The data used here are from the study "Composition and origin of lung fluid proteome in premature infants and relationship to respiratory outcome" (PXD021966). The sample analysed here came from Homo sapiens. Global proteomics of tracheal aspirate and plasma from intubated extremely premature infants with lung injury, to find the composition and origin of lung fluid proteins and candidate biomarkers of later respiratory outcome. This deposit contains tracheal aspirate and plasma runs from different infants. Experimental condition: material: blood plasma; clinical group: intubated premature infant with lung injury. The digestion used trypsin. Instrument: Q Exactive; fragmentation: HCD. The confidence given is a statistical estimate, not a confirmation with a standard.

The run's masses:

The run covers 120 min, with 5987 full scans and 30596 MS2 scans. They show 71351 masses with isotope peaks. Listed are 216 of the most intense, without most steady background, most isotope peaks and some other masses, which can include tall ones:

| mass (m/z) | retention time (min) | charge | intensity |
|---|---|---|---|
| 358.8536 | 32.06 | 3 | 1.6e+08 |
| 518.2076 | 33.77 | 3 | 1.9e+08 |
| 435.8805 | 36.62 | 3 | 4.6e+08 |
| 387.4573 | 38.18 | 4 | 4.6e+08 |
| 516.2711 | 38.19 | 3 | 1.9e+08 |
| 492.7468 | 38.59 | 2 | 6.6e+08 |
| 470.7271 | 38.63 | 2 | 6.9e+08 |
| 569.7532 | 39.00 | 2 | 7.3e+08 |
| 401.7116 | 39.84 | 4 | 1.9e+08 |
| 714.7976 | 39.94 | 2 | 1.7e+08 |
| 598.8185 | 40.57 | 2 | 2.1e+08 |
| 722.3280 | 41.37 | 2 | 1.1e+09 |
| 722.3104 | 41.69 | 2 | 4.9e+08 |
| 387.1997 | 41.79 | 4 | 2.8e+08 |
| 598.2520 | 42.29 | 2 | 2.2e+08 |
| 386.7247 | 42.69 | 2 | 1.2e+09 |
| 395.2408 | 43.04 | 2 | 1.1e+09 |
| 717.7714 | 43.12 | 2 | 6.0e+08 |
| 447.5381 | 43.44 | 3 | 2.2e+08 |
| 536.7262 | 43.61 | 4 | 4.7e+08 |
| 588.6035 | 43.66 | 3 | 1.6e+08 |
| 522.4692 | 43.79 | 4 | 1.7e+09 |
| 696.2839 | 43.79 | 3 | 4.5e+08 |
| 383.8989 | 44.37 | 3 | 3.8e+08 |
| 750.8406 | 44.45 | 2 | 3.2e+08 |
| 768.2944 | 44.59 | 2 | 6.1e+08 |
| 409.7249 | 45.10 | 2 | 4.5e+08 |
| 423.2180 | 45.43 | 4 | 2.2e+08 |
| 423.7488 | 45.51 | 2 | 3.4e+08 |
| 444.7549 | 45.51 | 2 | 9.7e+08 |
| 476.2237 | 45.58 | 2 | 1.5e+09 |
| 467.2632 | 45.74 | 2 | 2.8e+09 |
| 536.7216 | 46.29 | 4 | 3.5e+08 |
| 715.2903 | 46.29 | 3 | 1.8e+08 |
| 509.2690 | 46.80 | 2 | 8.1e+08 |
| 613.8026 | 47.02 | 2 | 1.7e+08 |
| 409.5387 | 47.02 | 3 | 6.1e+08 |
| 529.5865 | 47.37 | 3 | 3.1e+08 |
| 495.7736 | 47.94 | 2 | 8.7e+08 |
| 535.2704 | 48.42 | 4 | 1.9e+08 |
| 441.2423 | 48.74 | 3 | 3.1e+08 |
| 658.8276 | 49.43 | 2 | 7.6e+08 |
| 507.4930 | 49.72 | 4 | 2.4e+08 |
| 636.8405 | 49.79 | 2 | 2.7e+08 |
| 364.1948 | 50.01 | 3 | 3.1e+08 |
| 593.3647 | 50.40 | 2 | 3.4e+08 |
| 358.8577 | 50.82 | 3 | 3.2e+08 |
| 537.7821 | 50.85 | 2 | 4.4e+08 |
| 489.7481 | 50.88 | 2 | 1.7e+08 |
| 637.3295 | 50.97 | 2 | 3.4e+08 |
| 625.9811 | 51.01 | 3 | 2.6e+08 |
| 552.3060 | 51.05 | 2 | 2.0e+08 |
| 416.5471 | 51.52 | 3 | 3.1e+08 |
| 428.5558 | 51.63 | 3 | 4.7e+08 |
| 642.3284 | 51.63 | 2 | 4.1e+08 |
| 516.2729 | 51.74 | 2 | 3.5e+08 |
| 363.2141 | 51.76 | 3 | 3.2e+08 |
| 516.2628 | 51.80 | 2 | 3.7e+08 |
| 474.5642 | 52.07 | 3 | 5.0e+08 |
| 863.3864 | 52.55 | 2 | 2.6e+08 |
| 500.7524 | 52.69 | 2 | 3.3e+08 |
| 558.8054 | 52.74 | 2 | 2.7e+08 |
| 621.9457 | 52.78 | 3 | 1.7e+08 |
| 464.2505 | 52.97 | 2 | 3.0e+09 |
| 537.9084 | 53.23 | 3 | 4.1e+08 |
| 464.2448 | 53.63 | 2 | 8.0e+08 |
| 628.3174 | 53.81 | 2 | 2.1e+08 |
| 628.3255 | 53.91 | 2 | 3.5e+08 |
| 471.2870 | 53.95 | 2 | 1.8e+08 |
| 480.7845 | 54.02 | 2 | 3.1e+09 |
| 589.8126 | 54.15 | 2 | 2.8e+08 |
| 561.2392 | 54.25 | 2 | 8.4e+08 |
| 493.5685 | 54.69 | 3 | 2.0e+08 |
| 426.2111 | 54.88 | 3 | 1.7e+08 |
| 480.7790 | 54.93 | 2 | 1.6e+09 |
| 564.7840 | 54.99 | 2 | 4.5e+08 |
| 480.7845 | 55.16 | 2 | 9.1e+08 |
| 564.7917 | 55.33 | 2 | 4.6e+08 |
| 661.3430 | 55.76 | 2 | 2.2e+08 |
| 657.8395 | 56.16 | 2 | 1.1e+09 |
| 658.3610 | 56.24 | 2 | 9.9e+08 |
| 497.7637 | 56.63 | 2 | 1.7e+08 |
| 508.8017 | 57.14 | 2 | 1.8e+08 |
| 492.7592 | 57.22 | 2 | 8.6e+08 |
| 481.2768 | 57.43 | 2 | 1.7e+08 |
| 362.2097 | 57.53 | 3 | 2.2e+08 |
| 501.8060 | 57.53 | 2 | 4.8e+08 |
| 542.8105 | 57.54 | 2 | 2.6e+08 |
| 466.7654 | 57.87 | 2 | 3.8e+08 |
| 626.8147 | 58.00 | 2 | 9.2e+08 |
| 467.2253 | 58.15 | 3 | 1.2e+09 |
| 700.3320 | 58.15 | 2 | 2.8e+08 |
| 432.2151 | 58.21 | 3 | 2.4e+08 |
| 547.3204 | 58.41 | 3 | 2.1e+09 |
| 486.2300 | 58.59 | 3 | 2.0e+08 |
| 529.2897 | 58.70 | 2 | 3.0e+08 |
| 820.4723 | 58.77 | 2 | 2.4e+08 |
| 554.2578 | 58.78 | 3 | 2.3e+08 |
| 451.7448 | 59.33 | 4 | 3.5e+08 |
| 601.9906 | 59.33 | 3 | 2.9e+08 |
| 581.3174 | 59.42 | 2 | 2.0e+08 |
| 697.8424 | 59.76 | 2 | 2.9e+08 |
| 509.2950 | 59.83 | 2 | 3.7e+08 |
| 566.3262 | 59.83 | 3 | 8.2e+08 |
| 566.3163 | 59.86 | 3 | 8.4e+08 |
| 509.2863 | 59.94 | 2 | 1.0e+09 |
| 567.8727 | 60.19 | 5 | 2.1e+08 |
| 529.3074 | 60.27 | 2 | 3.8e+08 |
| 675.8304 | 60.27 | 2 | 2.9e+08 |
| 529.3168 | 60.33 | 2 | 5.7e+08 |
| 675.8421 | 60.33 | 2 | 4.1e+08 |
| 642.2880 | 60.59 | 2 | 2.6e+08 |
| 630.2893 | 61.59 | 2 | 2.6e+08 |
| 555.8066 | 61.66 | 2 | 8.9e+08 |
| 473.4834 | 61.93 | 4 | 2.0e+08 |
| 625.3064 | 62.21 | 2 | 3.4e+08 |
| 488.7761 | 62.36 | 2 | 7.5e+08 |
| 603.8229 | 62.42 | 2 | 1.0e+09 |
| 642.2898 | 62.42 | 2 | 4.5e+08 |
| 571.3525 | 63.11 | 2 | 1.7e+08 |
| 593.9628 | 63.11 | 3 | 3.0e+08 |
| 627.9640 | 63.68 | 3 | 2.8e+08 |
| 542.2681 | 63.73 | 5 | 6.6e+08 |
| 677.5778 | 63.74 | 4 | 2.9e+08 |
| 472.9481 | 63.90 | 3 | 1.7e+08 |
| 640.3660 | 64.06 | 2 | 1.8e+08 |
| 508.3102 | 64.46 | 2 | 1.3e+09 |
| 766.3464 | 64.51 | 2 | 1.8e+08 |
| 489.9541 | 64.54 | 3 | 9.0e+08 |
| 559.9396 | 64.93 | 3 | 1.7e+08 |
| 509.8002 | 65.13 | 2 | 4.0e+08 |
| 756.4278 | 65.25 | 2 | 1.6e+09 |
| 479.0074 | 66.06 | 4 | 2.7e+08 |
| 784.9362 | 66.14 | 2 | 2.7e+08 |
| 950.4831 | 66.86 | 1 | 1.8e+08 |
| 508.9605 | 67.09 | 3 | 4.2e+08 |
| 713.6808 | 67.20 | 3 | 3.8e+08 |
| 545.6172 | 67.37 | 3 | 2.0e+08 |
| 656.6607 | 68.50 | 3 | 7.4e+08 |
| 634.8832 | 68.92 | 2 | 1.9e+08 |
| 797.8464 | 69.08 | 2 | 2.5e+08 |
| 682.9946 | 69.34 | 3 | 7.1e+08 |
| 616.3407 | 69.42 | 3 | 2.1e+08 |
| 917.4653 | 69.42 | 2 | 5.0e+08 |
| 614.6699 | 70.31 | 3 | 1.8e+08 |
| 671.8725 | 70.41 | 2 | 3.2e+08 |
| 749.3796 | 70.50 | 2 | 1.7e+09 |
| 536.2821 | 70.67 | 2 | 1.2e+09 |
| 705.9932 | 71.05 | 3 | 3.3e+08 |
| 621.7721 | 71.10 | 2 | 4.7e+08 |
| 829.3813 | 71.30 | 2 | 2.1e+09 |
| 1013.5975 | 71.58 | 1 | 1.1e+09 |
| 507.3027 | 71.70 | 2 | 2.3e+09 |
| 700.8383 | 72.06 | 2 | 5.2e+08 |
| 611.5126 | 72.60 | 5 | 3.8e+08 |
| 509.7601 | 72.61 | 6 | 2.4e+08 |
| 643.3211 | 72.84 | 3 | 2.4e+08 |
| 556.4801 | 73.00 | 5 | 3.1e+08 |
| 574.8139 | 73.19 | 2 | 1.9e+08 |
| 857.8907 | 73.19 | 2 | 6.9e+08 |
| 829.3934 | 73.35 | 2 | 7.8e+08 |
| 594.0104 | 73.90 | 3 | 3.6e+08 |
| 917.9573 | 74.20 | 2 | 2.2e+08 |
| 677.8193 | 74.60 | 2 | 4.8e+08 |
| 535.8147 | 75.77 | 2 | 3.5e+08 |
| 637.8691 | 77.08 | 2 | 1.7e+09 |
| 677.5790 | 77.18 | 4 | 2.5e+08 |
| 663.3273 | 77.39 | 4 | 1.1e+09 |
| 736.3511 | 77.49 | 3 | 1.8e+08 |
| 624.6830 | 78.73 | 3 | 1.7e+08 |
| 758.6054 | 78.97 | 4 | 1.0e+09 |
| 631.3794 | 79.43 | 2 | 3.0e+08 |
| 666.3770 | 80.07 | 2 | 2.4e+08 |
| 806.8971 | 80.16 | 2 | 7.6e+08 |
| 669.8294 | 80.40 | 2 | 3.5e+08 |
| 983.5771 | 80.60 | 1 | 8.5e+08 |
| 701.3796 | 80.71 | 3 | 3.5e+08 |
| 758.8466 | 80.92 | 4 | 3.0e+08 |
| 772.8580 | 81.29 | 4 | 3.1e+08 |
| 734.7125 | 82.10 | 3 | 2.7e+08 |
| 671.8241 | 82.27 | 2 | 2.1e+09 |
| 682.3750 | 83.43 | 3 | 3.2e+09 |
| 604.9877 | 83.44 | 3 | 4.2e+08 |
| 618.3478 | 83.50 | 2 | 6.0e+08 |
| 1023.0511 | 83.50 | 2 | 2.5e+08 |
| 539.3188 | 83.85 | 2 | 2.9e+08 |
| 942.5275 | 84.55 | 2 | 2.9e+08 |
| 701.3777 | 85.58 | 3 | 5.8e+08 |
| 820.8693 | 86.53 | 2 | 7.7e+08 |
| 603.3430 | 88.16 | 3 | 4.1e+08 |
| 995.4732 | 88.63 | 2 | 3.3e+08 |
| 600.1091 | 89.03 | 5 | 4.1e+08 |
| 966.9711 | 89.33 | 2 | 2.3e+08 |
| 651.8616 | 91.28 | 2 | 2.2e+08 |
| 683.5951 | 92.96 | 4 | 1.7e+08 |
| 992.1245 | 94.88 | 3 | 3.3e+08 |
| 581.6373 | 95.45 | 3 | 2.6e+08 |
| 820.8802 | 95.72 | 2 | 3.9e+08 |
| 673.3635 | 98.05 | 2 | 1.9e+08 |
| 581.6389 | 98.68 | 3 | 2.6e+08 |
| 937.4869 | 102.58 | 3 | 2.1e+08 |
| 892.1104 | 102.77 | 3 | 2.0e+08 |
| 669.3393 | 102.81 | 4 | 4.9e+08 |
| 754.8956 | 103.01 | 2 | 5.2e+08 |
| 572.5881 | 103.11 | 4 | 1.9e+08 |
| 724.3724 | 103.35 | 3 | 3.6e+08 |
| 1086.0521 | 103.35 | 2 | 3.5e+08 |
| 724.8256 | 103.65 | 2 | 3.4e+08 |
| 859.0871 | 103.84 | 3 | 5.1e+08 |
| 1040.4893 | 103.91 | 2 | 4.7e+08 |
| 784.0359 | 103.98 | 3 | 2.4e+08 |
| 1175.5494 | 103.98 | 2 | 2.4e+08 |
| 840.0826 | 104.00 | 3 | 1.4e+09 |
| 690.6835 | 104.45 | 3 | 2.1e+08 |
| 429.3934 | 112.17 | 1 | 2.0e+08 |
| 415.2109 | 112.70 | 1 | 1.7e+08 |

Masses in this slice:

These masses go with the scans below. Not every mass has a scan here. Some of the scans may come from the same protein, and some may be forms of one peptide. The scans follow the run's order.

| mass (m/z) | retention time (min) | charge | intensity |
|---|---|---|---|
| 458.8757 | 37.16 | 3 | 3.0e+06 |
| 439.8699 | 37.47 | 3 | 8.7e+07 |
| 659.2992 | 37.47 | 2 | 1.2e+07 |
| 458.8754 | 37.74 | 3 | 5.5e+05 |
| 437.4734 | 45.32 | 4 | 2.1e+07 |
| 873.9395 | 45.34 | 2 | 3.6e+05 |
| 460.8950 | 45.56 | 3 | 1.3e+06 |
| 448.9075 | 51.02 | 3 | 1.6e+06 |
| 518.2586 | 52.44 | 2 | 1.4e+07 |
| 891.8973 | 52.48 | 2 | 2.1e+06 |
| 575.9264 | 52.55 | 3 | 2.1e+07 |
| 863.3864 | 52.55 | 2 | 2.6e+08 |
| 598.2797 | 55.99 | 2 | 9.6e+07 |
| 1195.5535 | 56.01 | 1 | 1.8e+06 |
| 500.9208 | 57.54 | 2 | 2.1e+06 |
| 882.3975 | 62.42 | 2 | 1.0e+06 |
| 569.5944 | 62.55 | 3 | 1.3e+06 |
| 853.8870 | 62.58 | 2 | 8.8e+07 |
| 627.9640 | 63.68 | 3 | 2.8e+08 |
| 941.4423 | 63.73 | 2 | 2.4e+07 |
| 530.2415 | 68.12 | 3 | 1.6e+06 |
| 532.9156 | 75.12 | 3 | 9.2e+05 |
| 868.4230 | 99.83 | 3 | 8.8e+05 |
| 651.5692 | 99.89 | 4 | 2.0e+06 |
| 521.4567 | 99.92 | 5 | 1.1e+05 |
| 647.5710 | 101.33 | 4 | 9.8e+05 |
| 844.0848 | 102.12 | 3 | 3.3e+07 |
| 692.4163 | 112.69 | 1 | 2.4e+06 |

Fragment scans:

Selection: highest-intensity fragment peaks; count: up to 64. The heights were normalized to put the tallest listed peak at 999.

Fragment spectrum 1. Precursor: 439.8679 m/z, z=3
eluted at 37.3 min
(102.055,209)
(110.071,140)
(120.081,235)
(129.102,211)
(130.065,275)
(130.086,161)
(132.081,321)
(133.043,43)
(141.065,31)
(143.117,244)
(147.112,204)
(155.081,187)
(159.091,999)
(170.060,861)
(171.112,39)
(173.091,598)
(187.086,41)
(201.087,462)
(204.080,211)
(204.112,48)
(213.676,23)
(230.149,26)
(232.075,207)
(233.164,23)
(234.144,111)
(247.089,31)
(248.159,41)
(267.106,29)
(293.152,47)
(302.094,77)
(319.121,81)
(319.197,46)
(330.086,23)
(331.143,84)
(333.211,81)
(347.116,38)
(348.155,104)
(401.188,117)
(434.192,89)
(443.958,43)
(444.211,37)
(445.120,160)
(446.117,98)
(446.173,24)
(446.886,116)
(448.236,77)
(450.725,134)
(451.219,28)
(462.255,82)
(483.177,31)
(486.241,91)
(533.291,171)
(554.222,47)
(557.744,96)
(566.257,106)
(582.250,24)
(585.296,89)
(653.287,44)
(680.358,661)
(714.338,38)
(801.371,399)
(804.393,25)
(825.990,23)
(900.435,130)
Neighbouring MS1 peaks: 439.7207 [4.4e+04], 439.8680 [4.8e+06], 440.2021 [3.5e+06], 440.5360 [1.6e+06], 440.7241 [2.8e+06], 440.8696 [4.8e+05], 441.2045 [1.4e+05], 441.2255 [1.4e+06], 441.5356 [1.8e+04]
Assignment: WC[Carbamidomethyl]AVSEHEATK [almost certain]
Assignments: 102.055 imm. E, 110.071 imm. H, 129.102 y1-H2O, 130.086 y1-NH3, 133.043 imm. C(cam), 147.112 y1, 159.091 imm. W, 230.149 y2-H2O, 248.159 y2, 293.152 y5++, 319.121 a2, 319.197 y3, 331.143 C[Carbamidomethyl]AV internal, 347.116 b2, 401.188 y7++, 434.192 precursor-NH3+++, 448.236 y4, 450.725 y8++, 483.177 SEHE internal, 486.241 y9++, 557.744 y10-NH3++, 566.257 y10++, 585.296 y5, 714.338 y6, 801.371 y7, 900.435 y8

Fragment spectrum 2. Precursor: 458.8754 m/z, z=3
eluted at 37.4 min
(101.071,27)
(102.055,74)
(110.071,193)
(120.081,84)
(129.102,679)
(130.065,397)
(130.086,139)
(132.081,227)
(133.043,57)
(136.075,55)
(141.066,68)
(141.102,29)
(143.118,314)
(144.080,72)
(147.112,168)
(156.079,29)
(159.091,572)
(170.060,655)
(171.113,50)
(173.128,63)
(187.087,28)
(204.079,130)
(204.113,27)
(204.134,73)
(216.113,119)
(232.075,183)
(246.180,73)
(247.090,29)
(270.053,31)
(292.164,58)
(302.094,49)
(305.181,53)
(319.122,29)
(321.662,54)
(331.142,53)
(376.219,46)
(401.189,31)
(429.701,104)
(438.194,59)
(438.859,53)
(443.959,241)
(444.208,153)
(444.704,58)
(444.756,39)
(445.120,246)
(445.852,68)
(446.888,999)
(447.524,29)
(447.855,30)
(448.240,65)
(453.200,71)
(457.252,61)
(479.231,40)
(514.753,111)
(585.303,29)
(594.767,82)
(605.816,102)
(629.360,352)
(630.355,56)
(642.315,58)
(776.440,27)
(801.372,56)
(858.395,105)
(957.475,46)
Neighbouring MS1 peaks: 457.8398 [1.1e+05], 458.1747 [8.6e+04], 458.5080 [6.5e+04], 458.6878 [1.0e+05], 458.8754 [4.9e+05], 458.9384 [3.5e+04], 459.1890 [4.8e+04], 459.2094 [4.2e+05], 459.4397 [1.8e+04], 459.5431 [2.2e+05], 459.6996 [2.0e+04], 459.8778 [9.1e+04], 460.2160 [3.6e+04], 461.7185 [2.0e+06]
Assignment: WC[Carbamidomethyl]AVSEH[Carbamidomethyl]EATK [about even]
Assignments: 102.055 imm. E, 110.071 imm. H, 129.102 y1-H2O, 130.086 y1-NH3, 133.043 imm. C(cam), 147.112 y1, 159.091 imm. W, 216.113 y4-NH3++, 319.122 a2, 321.662 y5++, 331.142 C[Carbamidomethyl]AV internal, 429.701 y7++, 448.240 y4, 453.200 precursor-NH3+++, 479.231 y8++, 514.753 y9++, 594.767 y10++, 642.315 y5, 858.395 y7, 957.475 y8

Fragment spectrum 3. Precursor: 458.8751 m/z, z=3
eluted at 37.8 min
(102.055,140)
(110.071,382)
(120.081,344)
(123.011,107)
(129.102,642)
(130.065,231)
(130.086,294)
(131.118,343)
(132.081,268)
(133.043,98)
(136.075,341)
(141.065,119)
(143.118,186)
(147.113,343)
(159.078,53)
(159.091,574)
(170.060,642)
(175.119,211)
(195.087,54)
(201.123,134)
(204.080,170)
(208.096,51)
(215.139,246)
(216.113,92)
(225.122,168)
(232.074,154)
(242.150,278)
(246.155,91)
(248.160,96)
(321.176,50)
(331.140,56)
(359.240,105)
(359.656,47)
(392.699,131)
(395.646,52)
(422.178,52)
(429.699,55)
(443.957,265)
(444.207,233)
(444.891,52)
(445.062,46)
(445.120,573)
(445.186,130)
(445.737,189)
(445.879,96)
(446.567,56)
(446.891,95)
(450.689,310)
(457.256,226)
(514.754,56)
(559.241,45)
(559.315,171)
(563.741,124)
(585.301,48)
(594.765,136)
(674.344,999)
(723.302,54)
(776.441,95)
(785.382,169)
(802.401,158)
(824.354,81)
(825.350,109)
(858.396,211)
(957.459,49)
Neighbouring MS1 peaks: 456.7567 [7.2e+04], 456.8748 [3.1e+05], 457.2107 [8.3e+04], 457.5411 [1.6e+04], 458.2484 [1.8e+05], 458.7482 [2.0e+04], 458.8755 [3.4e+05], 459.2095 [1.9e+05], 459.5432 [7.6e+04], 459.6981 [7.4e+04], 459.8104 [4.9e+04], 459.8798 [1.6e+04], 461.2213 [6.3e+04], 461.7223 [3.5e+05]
Compared with scan 1, the neutral mass is about 57.02 Da heavier. Shared peaks include scan 1's y1, y2 and y5. Moved by the same mass, divided by the ion's charge: that scan's y7 to 858.396, y7++ to 429.699, y8 to 957.459, y9++ to 514.754, y10++ to 594.765.
Assignment: WC[Carbamidomethyl]AVSE[Carbamidomethyl]HEATK [about even]; else WC[Carbamidomethyl]AVSEH[Carbamidomethyl]EATK [less likely]
Assignments for the leading candidate: 102.055 imm. E, 110.071 imm. H, 129.102 y1-H2O, 130.086 y1-NH3, 133.043 imm. C(cam), 147.113 y1, 159.091 imm. W, 216.113 y4-NH3++, 248.160 y2, 429.699 y7++, 514.754 y9++, 585.301 y5, 594.765 y10++, 858.396 y7, 957.459 y8

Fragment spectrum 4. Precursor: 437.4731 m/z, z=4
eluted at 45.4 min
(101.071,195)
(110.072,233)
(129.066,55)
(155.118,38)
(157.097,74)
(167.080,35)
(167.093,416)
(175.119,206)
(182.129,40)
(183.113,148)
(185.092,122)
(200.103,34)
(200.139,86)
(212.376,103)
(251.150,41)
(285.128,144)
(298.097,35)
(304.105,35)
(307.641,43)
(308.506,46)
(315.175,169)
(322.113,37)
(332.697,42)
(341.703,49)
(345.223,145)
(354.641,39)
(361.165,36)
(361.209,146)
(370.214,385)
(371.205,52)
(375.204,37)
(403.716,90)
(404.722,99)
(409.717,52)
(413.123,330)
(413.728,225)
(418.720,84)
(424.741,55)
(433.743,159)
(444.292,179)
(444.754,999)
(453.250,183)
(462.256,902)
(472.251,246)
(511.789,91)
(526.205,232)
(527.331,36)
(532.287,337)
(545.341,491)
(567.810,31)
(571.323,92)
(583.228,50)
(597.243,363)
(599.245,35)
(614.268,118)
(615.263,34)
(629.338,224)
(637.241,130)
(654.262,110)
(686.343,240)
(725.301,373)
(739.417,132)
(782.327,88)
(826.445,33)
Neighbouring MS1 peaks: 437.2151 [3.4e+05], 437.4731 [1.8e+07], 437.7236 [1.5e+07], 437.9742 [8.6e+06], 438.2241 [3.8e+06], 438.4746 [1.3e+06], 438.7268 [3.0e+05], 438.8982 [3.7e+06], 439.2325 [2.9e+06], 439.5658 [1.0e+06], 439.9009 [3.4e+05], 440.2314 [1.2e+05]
Assignment: DC[Carbamidomethyl]HLAQVPSH[Carbamidomethyl]TVVAR [highly likely]
Assignments: 101.071 imm. Q, 110.072 imm. H, 157.097 PS-CO internal, 167.080 PS-H2O internal, 175.119 y1, 185.092 PS internal, 200.103 AQ internal, 251.150 HL internal, 298.097 C[Carbamidomethyl]H internal, 308.506 y8+++, 345.223 y3, 354.641 b6-NH3++, 361.209 y6-H2O++, 370.214 y6++, 404.722 y7-H2O++, 413.123 b3, 413.728 y7++, 444.292 y4, 453.250 y8-H2O++, 462.256 y8++, 511.789 y9++, 526.205 b4, 527.331 y5-H2O, 545.341 y5, 597.243 b5, 725.301 b6, 739.417 y6, 826.445 y7

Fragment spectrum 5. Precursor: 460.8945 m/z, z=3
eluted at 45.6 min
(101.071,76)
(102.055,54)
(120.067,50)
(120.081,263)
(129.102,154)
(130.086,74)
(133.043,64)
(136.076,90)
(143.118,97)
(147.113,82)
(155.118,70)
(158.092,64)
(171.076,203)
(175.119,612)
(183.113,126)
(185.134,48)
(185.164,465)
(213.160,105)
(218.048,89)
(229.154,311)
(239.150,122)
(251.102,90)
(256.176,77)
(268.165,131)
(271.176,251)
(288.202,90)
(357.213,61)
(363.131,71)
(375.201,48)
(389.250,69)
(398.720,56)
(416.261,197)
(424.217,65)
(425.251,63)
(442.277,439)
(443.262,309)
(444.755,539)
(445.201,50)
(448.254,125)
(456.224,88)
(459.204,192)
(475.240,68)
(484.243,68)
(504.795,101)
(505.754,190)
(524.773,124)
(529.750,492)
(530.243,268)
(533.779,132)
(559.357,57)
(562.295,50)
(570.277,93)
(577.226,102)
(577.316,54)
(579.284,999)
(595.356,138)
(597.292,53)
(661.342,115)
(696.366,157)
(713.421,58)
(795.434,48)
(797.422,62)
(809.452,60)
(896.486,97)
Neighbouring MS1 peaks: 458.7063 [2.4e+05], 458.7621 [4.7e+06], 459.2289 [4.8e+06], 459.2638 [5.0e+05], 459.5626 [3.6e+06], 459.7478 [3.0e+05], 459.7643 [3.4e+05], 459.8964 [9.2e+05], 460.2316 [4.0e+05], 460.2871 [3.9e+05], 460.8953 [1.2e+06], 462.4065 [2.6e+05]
Assignment: KD[Carbamidomethyl]SGFQMNQLR [less likely]; else [Carbamidomethyl]-KDSGFQMNQLR [less likely]
Assignments for the leading candidate: 101.071 imm. Q, 120.081 imm. F, 158.092 y1-NH3, 175.119 y1, 271.176 y2-NH3, 288.202 y2, 416.261 y3, 445.201 b4, 661.342 y5

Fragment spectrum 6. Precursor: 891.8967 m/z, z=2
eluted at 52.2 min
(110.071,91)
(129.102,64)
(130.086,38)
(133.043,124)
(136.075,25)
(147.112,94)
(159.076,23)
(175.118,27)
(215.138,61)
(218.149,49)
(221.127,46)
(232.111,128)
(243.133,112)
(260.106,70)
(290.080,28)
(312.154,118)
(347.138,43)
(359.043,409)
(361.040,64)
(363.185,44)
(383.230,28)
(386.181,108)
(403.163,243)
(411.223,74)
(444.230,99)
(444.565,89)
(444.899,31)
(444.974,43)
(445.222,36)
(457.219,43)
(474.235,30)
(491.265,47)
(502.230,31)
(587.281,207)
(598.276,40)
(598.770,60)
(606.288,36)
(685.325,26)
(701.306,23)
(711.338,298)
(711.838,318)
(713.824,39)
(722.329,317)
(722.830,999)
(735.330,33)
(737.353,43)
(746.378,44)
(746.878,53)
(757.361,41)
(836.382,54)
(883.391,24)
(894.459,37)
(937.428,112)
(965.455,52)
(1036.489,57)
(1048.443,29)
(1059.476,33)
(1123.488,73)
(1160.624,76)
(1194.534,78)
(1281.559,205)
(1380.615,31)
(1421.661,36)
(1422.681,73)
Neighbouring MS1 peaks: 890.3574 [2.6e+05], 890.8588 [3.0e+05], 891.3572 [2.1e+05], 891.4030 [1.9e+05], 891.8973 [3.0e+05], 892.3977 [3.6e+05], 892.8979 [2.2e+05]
Assignment: IEC[Carbamidomethyl]VSAE[Carbamidomethyl]TTEDC[Carbamidomethyl]IAK [highly likely]
Assignments: 129.102 y1-H2O, 130.086 y1-NH3, 133.043 imm. C(cam), 147.112 y1, 215.138 a2, 218.149 y2, 243.133 b2, 347.138 C[Carbamidomethyl]VS internal, 403.163 b3, 474.235 y4-NH3, 491.265 y4, 502.230 b4, 606.288 y5, 735.330 y6, 836.382 y7, 883.391 precursor-NH3++, 937.428 y8, 1048.443 b9, 1123.488 y9, 1194.534 y10, 1281.559 y11, 1380.615 y12

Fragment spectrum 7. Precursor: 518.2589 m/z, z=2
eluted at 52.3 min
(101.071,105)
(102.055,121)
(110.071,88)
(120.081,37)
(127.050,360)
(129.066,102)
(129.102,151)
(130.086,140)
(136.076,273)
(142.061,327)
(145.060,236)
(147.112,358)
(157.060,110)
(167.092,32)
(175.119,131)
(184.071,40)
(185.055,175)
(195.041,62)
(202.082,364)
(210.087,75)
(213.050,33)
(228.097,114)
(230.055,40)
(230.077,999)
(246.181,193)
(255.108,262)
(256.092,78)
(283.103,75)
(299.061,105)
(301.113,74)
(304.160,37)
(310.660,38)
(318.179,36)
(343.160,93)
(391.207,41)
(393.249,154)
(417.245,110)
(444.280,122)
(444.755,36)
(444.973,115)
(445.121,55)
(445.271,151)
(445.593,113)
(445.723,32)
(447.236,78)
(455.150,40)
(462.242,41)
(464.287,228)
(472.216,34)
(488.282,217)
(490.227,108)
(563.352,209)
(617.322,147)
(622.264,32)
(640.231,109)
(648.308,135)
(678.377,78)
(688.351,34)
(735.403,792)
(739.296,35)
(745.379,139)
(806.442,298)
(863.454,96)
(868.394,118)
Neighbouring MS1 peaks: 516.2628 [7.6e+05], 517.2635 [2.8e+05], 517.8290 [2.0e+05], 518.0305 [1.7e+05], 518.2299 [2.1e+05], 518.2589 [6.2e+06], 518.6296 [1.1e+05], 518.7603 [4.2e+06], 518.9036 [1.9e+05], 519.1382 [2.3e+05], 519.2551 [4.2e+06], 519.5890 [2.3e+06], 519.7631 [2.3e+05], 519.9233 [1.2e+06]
Assignment: [Carbamidomethyl]-DGAGDVAFVK [more likely than not]; else D[Carbamidomethyl]GAGDVAFVK [less likely]
Assignments for the leading candidate: 101.071 GA-CO internal, 120.081 imm. F, 129.066 GA internal, 129.102 y1-H2O, 130.086 y1-NH3, 145.060 a1, 147.112 y1, 202.082 a2, 230.077 b2, 246.181 y2, 283.103 b3-H2O, 301.113 b3, 318.179 VAF internal, 343.160 AGDV internal, 393.249 y3, 455.150 b5-H2O, 464.287 y4, 563.352 y5, 678.377 y6, 735.403 y7, 806.442 y8, 863.454 y9

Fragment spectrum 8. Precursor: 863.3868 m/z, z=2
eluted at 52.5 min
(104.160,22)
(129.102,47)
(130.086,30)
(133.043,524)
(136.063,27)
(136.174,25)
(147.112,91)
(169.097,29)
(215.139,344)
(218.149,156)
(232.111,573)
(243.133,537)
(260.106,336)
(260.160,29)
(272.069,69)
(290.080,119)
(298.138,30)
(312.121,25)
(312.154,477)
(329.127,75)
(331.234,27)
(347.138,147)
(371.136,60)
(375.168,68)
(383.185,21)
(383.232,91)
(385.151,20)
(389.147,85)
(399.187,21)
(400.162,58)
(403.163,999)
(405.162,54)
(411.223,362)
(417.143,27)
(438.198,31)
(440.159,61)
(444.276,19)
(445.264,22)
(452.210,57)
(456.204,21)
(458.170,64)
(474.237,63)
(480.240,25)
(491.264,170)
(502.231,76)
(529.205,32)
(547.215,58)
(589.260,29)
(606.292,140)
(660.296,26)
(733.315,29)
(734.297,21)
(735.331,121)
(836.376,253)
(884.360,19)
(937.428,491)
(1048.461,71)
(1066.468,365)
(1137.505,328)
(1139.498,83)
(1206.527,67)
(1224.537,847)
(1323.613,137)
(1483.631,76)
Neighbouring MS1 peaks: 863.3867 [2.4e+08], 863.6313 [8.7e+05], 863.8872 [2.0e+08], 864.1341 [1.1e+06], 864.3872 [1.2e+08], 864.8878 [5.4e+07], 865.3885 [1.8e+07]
Against scan 6, the neutral mass is about 57.02 Da lighter. Shared peaks include scan 6's b4, y1, y2, y4, y5, y6, y7 and y8. Moved by the same mass: scan 6's y9 to 1066.468, y10 to 1137.505, y11 to 1224.537, y12 to 1323.613.
Assignment: IEC[Carbamidomethyl]VSAETTEDC[Carbamidomethyl]IAK [almost certain]
Assignments: 129.102 y1-H2O, 130.086 y1-NH3, 133.043 imm. C(cam), 147.112 y1, 215.139 a2, 218.149 y2, 232.111 C[Carbamidomethyl]V-CO internal, 243.133 b2, 260.106 C[Carbamidomethyl]V internal, 272.069 EC[Carbamidomethyl]-H2O internal, 290.080 EC[Carbamidomethyl] internal, 329.127 C[Carbamidomethyl]VS-H2O internal, 331.234 y3, 347.138 C[Carbamidomethyl]VS internal, 371.136 EC[Carbamidomethyl]V-H2O internal, 375.168 a3, 385.151 b3-H2O, 389.147 EC[Carbamidomethyl]V internal, 403.163 b3, 474.237 y4-NH3, 491.264 y4, 502.231 b4, 589.260 b5, 606.292 y5, 660.296 b6, 733.315 y13-H2O++, 735.331 y6, 836.376 y7, 937.428 y8, 1048.461 y9-H2O, 1066.468 y9, 1137.505 y10, 1206.527 y11-H2O, 1224.537 y11, 1323.613 y12, 1483.631 y13

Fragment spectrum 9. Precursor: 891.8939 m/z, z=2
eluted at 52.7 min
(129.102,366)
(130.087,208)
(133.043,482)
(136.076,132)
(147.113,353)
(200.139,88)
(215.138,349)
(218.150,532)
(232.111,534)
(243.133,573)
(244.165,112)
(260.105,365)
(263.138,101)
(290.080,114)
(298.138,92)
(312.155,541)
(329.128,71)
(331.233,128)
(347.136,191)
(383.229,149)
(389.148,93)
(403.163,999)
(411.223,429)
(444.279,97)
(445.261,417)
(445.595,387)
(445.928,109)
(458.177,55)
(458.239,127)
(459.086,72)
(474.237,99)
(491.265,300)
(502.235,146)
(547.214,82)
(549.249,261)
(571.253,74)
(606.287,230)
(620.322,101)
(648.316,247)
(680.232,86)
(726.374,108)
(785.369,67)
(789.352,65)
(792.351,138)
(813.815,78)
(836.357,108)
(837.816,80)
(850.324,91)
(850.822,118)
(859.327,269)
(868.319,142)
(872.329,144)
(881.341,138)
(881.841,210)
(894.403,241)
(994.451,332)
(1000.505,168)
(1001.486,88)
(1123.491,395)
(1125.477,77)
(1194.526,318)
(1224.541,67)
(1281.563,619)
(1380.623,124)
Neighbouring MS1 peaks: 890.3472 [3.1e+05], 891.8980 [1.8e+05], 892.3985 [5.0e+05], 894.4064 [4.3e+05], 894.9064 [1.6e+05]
The same precursor as scan 6 and at about the same time. A modification may sit on another residue here, which would move the fragments between the two sites. Recurring here: that scan's y1, y2, y4, y5, y9, y10, y11 and y12.
Assignment: IEC[Carbamidomethyl]VSAETTE[Carbamidomethyl]DC[Carbamidomethyl]IAK [more likely than not]
Assignments: 129.102 y1-H2O, 130.087 y1-NH3, 133.043 imm. C(cam), 147.113 y1, 200.139 y2-H2O, 215.138 a2, 218.150 y2, 232.111 C[Carbamidomethyl]V-CO internal, 243.133 b2, 260.105 C[Carbamidomethyl]V internal, 290.080 EC[Carbamidomethyl] internal, 329.128 C[Carbamidomethyl]VS-H2O internal, 331.233 y3, 347.136 C[Carbamidomethyl]VS internal, 389.148 EC[Carbamidomethyl]V internal, 403.163 b3, 474.237 y4-NH3, 491.265 y4, 502.235 b4, 571.253 b5-H2O, 606.287 y5, 789.352 b7, 792.351 y6, 994.451 y8, 1123.491 y9, 1194.526 y10, 1281.563 y11, 1380.623 y12

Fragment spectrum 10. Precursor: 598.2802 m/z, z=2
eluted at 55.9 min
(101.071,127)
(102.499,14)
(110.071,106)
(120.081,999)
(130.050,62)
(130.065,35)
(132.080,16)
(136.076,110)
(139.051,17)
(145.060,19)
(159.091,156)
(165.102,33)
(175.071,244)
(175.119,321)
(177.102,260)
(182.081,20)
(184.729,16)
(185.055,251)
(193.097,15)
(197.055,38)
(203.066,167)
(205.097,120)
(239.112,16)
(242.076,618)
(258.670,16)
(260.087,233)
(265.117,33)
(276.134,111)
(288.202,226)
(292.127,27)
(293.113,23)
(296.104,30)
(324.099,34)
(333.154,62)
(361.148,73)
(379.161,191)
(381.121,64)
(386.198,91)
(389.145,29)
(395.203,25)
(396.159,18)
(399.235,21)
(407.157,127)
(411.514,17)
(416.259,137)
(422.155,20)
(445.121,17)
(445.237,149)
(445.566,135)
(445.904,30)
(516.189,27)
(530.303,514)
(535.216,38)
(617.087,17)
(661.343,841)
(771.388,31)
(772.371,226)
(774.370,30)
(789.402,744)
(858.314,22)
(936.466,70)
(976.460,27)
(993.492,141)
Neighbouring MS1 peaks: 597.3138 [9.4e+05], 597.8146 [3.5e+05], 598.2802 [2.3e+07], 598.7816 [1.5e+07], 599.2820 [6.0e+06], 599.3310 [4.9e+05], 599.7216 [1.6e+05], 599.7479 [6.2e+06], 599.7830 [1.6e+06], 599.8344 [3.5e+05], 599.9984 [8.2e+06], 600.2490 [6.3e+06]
Assignment: DSGFQMNQLR [almost certain]
Assignments: 101.071 imm. Q, 120.081 imm. F, 145.060 SG internal, 175.071 a2, 175.119 y1, 177.102 GF-CO internal, 185.055 b2-H2O, 203.066 b2, 205.097 GF internal, 242.076 b3-H2O, 260.087 b3, 276.134 FQ internal, 288.202 y2, 292.127 SGF internal, 333.154 GFQ internal, 379.161 a4, 389.145 b4-H2O, 395.203 y6++, 399.235 y3-NH3, 407.157 b4, 416.259 y3, 530.303 y4, 535.216 b5, 661.343 y5, 772.371 y6-NH3, 789.402 y6, 936.466 y7, 976.460 y8-NH3, 993.492 y8

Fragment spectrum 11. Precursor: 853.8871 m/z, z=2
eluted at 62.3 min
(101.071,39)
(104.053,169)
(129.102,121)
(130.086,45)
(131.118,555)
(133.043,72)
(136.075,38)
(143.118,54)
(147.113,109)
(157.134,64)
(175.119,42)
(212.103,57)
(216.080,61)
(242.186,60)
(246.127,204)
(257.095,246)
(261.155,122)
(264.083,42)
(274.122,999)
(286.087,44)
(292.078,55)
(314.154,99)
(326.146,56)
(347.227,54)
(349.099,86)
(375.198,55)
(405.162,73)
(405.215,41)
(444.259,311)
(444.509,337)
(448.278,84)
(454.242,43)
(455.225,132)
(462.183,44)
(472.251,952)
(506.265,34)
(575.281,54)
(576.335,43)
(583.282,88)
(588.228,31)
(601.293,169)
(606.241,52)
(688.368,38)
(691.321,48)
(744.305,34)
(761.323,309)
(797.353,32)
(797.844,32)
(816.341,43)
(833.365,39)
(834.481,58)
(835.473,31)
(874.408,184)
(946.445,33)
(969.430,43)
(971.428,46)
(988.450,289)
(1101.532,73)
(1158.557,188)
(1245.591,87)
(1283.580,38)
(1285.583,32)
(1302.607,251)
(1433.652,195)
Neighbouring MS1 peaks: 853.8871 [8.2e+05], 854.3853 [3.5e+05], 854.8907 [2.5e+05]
Assignment: LC[Carbamidomethyl]MGSGLNLC[Carbamidomethyl]EPNNK [almost certain]
Assignments: 104.053 imm. M, 129.102 y1-H2O, 130.086 y1-NH3, 133.043 imm. C(cam), 147.113 y1, 212.103 PN internal, 246.127 a2, 261.155 y2, 264.083 C[Carbamidomethyl]M-CO internal, 274.122 b2, 292.078 C[Carbamidomethyl]M internal, 326.146 PNN internal, 349.099 C[Carbamidomethyl]MG internal, 375.198 y3, 405.162 b3, 454.242 y4-H2O, 455.225 y4-NH3, 462.183 b4, 472.251 y4, 583.282 y5-H2O, 588.228 b6-H2O, 601.293 y5, 606.241 b6, 761.323 y6, 816.341 b8-NH3, 833.365 b8, 874.408 y7, 946.445 b9, 971.428 y8-NH3, 988.450 y8, 1101.532 y9, 1158.557 y10, 1245.591 y11, 1285.583 y12-NH3, 1302.607 y12, 1433.652 y13

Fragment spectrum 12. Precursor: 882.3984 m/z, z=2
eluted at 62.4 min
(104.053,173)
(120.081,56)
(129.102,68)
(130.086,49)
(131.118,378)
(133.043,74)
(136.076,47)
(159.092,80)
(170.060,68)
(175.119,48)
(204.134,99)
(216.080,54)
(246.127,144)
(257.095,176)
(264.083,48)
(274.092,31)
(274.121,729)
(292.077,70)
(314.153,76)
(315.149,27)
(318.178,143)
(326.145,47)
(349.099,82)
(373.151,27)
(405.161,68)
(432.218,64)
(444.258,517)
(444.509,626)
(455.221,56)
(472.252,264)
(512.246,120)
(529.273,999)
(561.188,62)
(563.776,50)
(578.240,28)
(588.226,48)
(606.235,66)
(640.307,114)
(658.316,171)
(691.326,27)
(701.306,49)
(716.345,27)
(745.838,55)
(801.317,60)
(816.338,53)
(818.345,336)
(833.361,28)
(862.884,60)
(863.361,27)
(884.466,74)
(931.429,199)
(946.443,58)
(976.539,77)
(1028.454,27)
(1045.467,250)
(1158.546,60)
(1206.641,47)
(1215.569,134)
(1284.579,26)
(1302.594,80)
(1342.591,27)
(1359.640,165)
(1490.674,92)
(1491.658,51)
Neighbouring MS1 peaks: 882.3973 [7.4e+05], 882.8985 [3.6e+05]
Assignment: unknown

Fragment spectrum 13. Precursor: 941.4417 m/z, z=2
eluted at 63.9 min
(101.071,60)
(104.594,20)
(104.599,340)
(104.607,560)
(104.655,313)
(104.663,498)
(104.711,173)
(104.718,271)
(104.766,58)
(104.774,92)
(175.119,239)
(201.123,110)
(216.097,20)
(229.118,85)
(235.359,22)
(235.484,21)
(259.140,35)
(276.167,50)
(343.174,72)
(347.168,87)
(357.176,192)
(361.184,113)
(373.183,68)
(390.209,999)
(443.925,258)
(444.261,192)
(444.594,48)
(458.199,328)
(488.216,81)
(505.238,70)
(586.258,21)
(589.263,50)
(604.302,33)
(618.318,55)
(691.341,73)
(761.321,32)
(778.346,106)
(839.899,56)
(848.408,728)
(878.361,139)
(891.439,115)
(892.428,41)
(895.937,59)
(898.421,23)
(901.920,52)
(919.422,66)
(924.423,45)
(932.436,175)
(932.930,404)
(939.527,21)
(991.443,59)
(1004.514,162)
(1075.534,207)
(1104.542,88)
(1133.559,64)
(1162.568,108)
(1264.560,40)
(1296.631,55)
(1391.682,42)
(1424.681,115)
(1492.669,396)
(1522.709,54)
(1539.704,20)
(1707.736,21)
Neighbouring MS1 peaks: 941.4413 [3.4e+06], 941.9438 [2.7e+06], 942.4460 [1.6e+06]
Assignment: ADRDQYELLC[Carbamidomethyl]LDNTR [almost certain]
Assignments: 101.071 imm. Q, 175.119 y1, 201.123 LD-CO internal, 216.097 NT internal, 229.118 LD internal, 259.140 y2-NH3, 276.167 y2, 343.174 b3, 373.183 y3-NH3, 390.209 y3, 458.199 b4, 488.216 y4-NH3, 505.238 y4, 586.258 b5, 618.318 y5, 761.321 y6-NH3, 778.346 y6, 839.899 y13-NH3++, 848.408 y13++, 878.361 b7, 891.439 y7, 932.436 precursor-H2O++, 932.930 precursor-NH3++, 991.443 b8, 1004.514 y8, 1104.542 b9, 1133.559 y9, 1264.560 b10, 1296.631 y10, 1424.681 y11, 1492.669 b12, 1539.704 y12

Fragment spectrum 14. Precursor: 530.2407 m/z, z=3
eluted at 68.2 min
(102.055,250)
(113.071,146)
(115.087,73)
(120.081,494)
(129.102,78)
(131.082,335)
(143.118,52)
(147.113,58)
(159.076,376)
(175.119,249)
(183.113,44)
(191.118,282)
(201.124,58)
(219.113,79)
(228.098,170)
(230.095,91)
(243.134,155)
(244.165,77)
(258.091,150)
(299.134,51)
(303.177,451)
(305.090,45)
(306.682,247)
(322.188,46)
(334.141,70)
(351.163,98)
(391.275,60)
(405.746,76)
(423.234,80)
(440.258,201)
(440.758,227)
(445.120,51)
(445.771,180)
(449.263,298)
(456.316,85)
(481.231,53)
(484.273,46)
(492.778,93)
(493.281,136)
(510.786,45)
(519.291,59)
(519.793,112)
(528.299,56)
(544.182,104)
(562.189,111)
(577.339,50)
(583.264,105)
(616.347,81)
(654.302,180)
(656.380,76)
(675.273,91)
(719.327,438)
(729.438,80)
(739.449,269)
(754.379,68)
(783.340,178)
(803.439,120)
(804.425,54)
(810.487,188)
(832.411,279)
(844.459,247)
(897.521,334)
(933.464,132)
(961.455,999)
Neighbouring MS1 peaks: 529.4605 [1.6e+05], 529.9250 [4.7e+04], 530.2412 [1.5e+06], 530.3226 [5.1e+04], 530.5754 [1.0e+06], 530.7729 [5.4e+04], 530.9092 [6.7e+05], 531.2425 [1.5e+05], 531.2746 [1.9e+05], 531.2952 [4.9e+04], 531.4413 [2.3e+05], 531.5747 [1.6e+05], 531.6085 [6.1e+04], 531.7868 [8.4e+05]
Assignment: [Carbamidomethyl]-C[Carbamidomethyl]STSSLLEAC[Carbamidomethyl]TFR [more likely than not]
Assignments: 102.055 imm. E, 120.081 imm. F, 175.119 y1, 305.090 b2, 322.188 y2, 423.234 y3, 562.189 b5-H2O, 583.264 y4, 654.302 y5, 675.273 b6-H2O, 783.340 y6

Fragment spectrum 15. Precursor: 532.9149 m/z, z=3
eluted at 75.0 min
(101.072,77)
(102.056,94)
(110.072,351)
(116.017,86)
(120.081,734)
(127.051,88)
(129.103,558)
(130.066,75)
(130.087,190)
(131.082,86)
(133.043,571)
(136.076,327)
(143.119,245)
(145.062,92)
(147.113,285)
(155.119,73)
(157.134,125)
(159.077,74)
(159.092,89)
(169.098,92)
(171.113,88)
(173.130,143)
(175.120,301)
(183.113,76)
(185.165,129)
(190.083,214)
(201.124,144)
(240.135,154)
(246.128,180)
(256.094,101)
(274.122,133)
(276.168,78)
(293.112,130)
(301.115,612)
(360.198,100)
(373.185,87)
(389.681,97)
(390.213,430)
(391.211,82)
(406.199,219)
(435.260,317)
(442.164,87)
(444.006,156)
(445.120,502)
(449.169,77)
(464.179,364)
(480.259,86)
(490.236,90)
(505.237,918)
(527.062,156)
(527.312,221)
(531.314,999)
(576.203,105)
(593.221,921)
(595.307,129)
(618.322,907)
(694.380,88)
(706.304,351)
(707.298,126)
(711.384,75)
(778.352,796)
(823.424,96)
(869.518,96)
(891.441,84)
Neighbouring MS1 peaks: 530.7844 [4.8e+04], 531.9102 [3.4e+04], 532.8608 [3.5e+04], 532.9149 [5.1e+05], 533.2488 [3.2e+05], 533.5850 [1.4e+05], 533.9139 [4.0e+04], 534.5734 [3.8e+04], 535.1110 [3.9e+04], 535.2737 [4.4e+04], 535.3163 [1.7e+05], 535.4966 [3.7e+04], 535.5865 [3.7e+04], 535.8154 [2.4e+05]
Against scan 13, this peptide measures about 285.15 Da lighter. Recurring here: scan 13's y1, y2, y3, y4, y5, y6 and y7. Shifted by that mass: scan 13's b5 to 301.115 (b2 here), b7 to 593.221 (b4 here), b8 to 706.304 (b5 here).
Assignment: [Carbamidomethyl]-DQYELLC[Carbamidomethyl]LDNTR [more likely than not]
Assignments: 101.072 imm. Q, 102.056 imm. E, 133.043 imm. C(cam), 136.076 imm. Y, 145.062 a1, 175.120 y1, 246.128 LC[Carbamidomethyl]-CO internal, 274.122 LC[Carbamidomethyl] internal, 276.168 y2, 293.112 YE internal, 301.115 b2, 373.185 y3-NH3, 389.681 y6++, 390.213 y3, 406.199 YEL internal, 464.179 b3, 505.237 y4, 593.221 b4, 618.322 y5, 706.304 b5, 778.352 y6, 891.441 y7

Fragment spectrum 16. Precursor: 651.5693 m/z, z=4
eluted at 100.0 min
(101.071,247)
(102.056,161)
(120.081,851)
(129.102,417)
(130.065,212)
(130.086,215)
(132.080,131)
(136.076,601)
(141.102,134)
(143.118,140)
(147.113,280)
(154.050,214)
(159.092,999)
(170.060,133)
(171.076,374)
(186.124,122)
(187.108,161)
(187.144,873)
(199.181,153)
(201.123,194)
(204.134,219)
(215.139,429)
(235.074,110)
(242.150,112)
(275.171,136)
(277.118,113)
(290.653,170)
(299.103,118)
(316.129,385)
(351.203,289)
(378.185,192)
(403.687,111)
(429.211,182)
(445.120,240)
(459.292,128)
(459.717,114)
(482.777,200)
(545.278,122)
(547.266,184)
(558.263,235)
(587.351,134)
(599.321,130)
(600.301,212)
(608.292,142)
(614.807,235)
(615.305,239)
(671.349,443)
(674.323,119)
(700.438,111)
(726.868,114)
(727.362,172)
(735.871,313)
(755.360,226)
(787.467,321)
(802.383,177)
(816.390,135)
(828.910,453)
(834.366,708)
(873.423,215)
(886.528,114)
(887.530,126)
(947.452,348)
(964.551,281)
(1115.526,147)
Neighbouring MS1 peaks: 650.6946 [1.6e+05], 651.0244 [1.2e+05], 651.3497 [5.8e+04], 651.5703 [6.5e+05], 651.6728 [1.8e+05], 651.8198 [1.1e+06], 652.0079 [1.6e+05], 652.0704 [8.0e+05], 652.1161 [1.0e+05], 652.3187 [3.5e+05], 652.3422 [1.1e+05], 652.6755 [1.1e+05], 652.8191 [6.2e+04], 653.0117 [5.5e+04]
Assignment: SM[Oxidation]GGKEDLIWELLNQAQEH[Carbamidomethyl]FGK [highly likely]
Assignments: 101.071 imm. Q, 102.056 imm. E, 120.081 imm. F, 129.102 y1-H2O, 130.086 y1-NH3, 147.113 y1, 159.092 imm. W, 171.076 b2-CH4SO, 186.124 y2-H2O, 187.108 y2-NH3, 204.134 y2, 235.074 b2, 316.129 WE internal, 351.203 y3, 429.211 IWE internal, 545.278 y4, 558.263 y9++, 614.807 y10++, 615.305 y10++ isotope, 671.349 y11++, 674.323 y5, 726.868 y12-H2O++, 727.362 y12-NH3++, 735.871 y12++, 802.383 y6, 828.910 y13++, 834.366 b8, 873.423 y7, 947.452 b9, 1115.526 y9

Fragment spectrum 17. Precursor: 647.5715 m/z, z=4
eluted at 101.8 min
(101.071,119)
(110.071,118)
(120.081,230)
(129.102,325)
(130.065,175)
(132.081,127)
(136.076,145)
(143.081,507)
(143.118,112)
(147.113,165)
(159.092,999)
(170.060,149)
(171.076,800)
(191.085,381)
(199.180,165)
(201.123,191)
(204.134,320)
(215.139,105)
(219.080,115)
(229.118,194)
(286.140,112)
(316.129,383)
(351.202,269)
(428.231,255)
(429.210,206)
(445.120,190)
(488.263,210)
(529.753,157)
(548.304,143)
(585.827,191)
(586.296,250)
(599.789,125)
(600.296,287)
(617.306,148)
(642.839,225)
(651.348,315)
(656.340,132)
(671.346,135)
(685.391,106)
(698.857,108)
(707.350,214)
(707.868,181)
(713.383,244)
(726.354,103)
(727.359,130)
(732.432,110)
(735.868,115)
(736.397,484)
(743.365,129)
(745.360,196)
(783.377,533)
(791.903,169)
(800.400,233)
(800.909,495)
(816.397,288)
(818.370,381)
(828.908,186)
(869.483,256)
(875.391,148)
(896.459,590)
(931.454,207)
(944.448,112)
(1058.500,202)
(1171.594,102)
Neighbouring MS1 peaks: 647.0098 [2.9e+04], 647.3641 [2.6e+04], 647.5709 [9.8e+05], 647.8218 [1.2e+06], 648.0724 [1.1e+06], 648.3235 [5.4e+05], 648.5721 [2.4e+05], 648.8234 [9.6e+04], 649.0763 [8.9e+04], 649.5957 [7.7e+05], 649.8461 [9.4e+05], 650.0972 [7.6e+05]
Relative to scan 16, this peptide measures about 15.99 Da lighter. Shared peaks include scan 16's y1, y2, y3, y12++ and y13++. Shifted by that mass: scan 16's b2 to 219.080, b8 to 818.370, b9 to 931.454.
Assignment: SMGGKEDLIWE[Carbamidomethyl]LLNQAQEHFGK [more likely than not]
Assignments: 101.071 imm. Q, 110.071 imm. H, 120.081 imm. F, 129.102 y1-H2O, 147.113 y1, 159.092 imm. W, 191.085 a2, 204.134 y2, 219.080 b2, 351.202 y3, 488.263 y4, 529.753 y9++, 586.296 y10++, 617.306 y5, 642.839 y11++, 735.868 y12++, 745.360 y6, 816.397 y7, 818.370 b8, 828.908 y13++, 931.454 b9, 944.448 y8, 1058.500 y9, 1171.594 y10

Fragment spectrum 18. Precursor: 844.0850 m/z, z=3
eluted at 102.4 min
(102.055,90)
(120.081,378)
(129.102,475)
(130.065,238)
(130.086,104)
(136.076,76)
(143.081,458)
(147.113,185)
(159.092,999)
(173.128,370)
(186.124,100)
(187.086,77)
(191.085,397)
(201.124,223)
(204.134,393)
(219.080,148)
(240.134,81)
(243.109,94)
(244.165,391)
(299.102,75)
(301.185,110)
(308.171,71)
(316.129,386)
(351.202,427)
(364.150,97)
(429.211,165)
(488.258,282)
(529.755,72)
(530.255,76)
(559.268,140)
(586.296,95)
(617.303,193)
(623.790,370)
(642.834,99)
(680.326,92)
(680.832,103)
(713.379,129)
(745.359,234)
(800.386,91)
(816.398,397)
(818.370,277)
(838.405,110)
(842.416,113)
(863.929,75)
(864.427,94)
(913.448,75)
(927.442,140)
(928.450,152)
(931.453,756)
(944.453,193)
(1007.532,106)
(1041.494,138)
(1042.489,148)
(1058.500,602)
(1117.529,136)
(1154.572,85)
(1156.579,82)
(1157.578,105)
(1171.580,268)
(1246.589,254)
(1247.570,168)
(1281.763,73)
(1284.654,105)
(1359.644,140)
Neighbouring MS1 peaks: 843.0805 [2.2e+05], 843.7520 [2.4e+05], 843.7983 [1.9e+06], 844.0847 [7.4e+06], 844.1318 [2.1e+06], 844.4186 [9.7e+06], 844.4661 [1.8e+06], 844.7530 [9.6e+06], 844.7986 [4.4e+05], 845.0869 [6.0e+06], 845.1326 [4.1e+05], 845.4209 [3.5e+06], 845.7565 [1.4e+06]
Compared with scan 16, this peptide measures about 73.01 Da lighter. Recurring here: that scan's y1, y2 and y3.
Assignment: SMGGKEDLIWELLNQAQEHFGK [almost certain]
Assignments: 102.055 imm. E, 120.081 imm. F, 129.102 y1-H2O, 130.086 y1-NH3, 147.113 y1, 159.092 imm. W, 186.124 y2-H2O, 191.085 a2, 204.134 y2, 219.080 b2, 243.109 NQ internal, 316.129 WE internal, 351.202 y3, 429.211 IWE internal, 488.258 y4, 529.755 y9++, 530.255 y9++ isotope, 559.268 b10++, 586.296 y10++, 617.303 y5, 623.790 b11++, 642.834 y11++, 680.326 b12++, 680.832 b12++ isotope, 745.359 y6, 800.386 y13++, 816.398 y7, 818.370 b8, 838.405 precursor-NH3+++, 913.448 b9-H2O, 927.442 y8-NH3, 928.450 y8-NH3 isotope, 931.453 b9, 944.453 y8, 1058.500 y9, 1117.529 b10, 1154.572 y10-NH3, 1156.579 y20++, 1171.580 y10, 1246.589 b11, 1284.654 y11, 1359.644 b12

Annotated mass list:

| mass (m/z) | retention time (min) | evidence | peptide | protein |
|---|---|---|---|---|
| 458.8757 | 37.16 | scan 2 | WC[Carbamidomethyl]AVSEH[Carbamidomethyl]EATK (only a guess) | TF, if the peptide is right |
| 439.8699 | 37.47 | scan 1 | WC[Carbamidomethyl]AVSEHEATK | TF |
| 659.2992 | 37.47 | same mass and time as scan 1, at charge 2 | WC[Carbamidomethyl]AVSEHEATK | TF |
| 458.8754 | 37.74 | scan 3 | WC[Carbamidomethyl]AVSE[Carbamidomethyl]HEATK (uncertain) | TF, if the peptide is right |
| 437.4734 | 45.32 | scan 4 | DC[Carbamidomethyl]HLAQVPSH[Carbamidomethyl]TVVAR | TF |
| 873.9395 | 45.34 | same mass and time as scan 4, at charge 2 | DC[Carbamidomethyl]HLAQVPSH[Carbamidomethyl]TVVAR | TF |
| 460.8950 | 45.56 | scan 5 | KD[Carbamidomethyl]SGFQMNQLR (only a guess) | TF, if the peptide is right |
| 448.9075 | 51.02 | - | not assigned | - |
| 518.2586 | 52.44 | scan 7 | [Carbamidomethyl]-DGAGDVAFVK (site uncertain) | TF |
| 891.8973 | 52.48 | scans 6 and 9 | IEC[Carbamidomethyl]VSAE[Carbamidomethyl]TTEDC[Carbamidomethyl]IAK | TF |
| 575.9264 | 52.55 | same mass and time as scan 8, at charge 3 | IEC[Carbamidomethyl]VSAETTEDC[Carbamidomethyl]IAK | TF |
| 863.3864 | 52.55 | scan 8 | IEC[Carbamidomethyl]VSAETTEDC[Carbamidomethyl]IAK | TF |
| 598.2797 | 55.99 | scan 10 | DSGFQMNQLR | TF |
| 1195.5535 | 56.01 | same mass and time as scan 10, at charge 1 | DSGFQMNQLR | TF |
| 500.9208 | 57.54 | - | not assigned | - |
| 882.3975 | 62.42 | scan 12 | not assigned | - |
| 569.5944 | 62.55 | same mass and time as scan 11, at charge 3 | LC[Carbamidomethyl]MGSGLNLC[Carbamidomethyl]EPNNK | TF |
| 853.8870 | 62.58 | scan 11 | LC[Carbamidomethyl]MGSGLNLC[Carbamidomethyl]EPNNK | TF |
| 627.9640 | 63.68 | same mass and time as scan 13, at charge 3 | ADRDQYELLC[Carbamidomethyl]LDNTR | TF |
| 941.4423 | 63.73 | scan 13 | ADRDQYELLC[Carbamidomethyl]LDNTR | TF |
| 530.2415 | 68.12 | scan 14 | [Carbamidomethyl]-C[Carbamidomethyl]STSSLLEAC[Carbamidomethyl]TFR (uncertain) | TF, if the peptide is right |
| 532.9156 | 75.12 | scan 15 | [Carbamidomethyl]-DQYELLC[Carbamidomethyl]LDNTR (uncertain) | TF, if the peptide is right |
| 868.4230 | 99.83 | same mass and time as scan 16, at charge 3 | SM[Oxidation]GGKEDLIWELLNQAQEH[Carbamidomethyl]FGK | TF |
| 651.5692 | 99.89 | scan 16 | SM[Oxidation]GGKEDLIWELLNQAQEH[Carbamidomethyl]FGK | TF |
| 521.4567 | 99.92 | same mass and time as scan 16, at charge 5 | SM[Oxidation]GGKEDLIWELLNQAQEH[Carbamidomethyl]FGK | TF |
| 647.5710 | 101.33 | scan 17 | SMGGKEDLIWE[Carbamidomethyl]LLNQAQEHFGK (uncertain) | TF, if the peptide is right |
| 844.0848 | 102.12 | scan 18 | SMGGKEDLIWELLNQAQEHFGK | TF |
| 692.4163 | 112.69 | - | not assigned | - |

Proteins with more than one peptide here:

- Scans 1, 4, 6, 7, 8, 10, 11, 13, 16 and 18: 8 peptides of Serotransferrin (TF, P02787). These scans cover residues 27-37, 123-132, 216-225, 237-251, 259-295, 385-399 and 516-530 of its 698 residues. Scans 2, 3, 5, 9, 14, 15 and 17 may belong here too.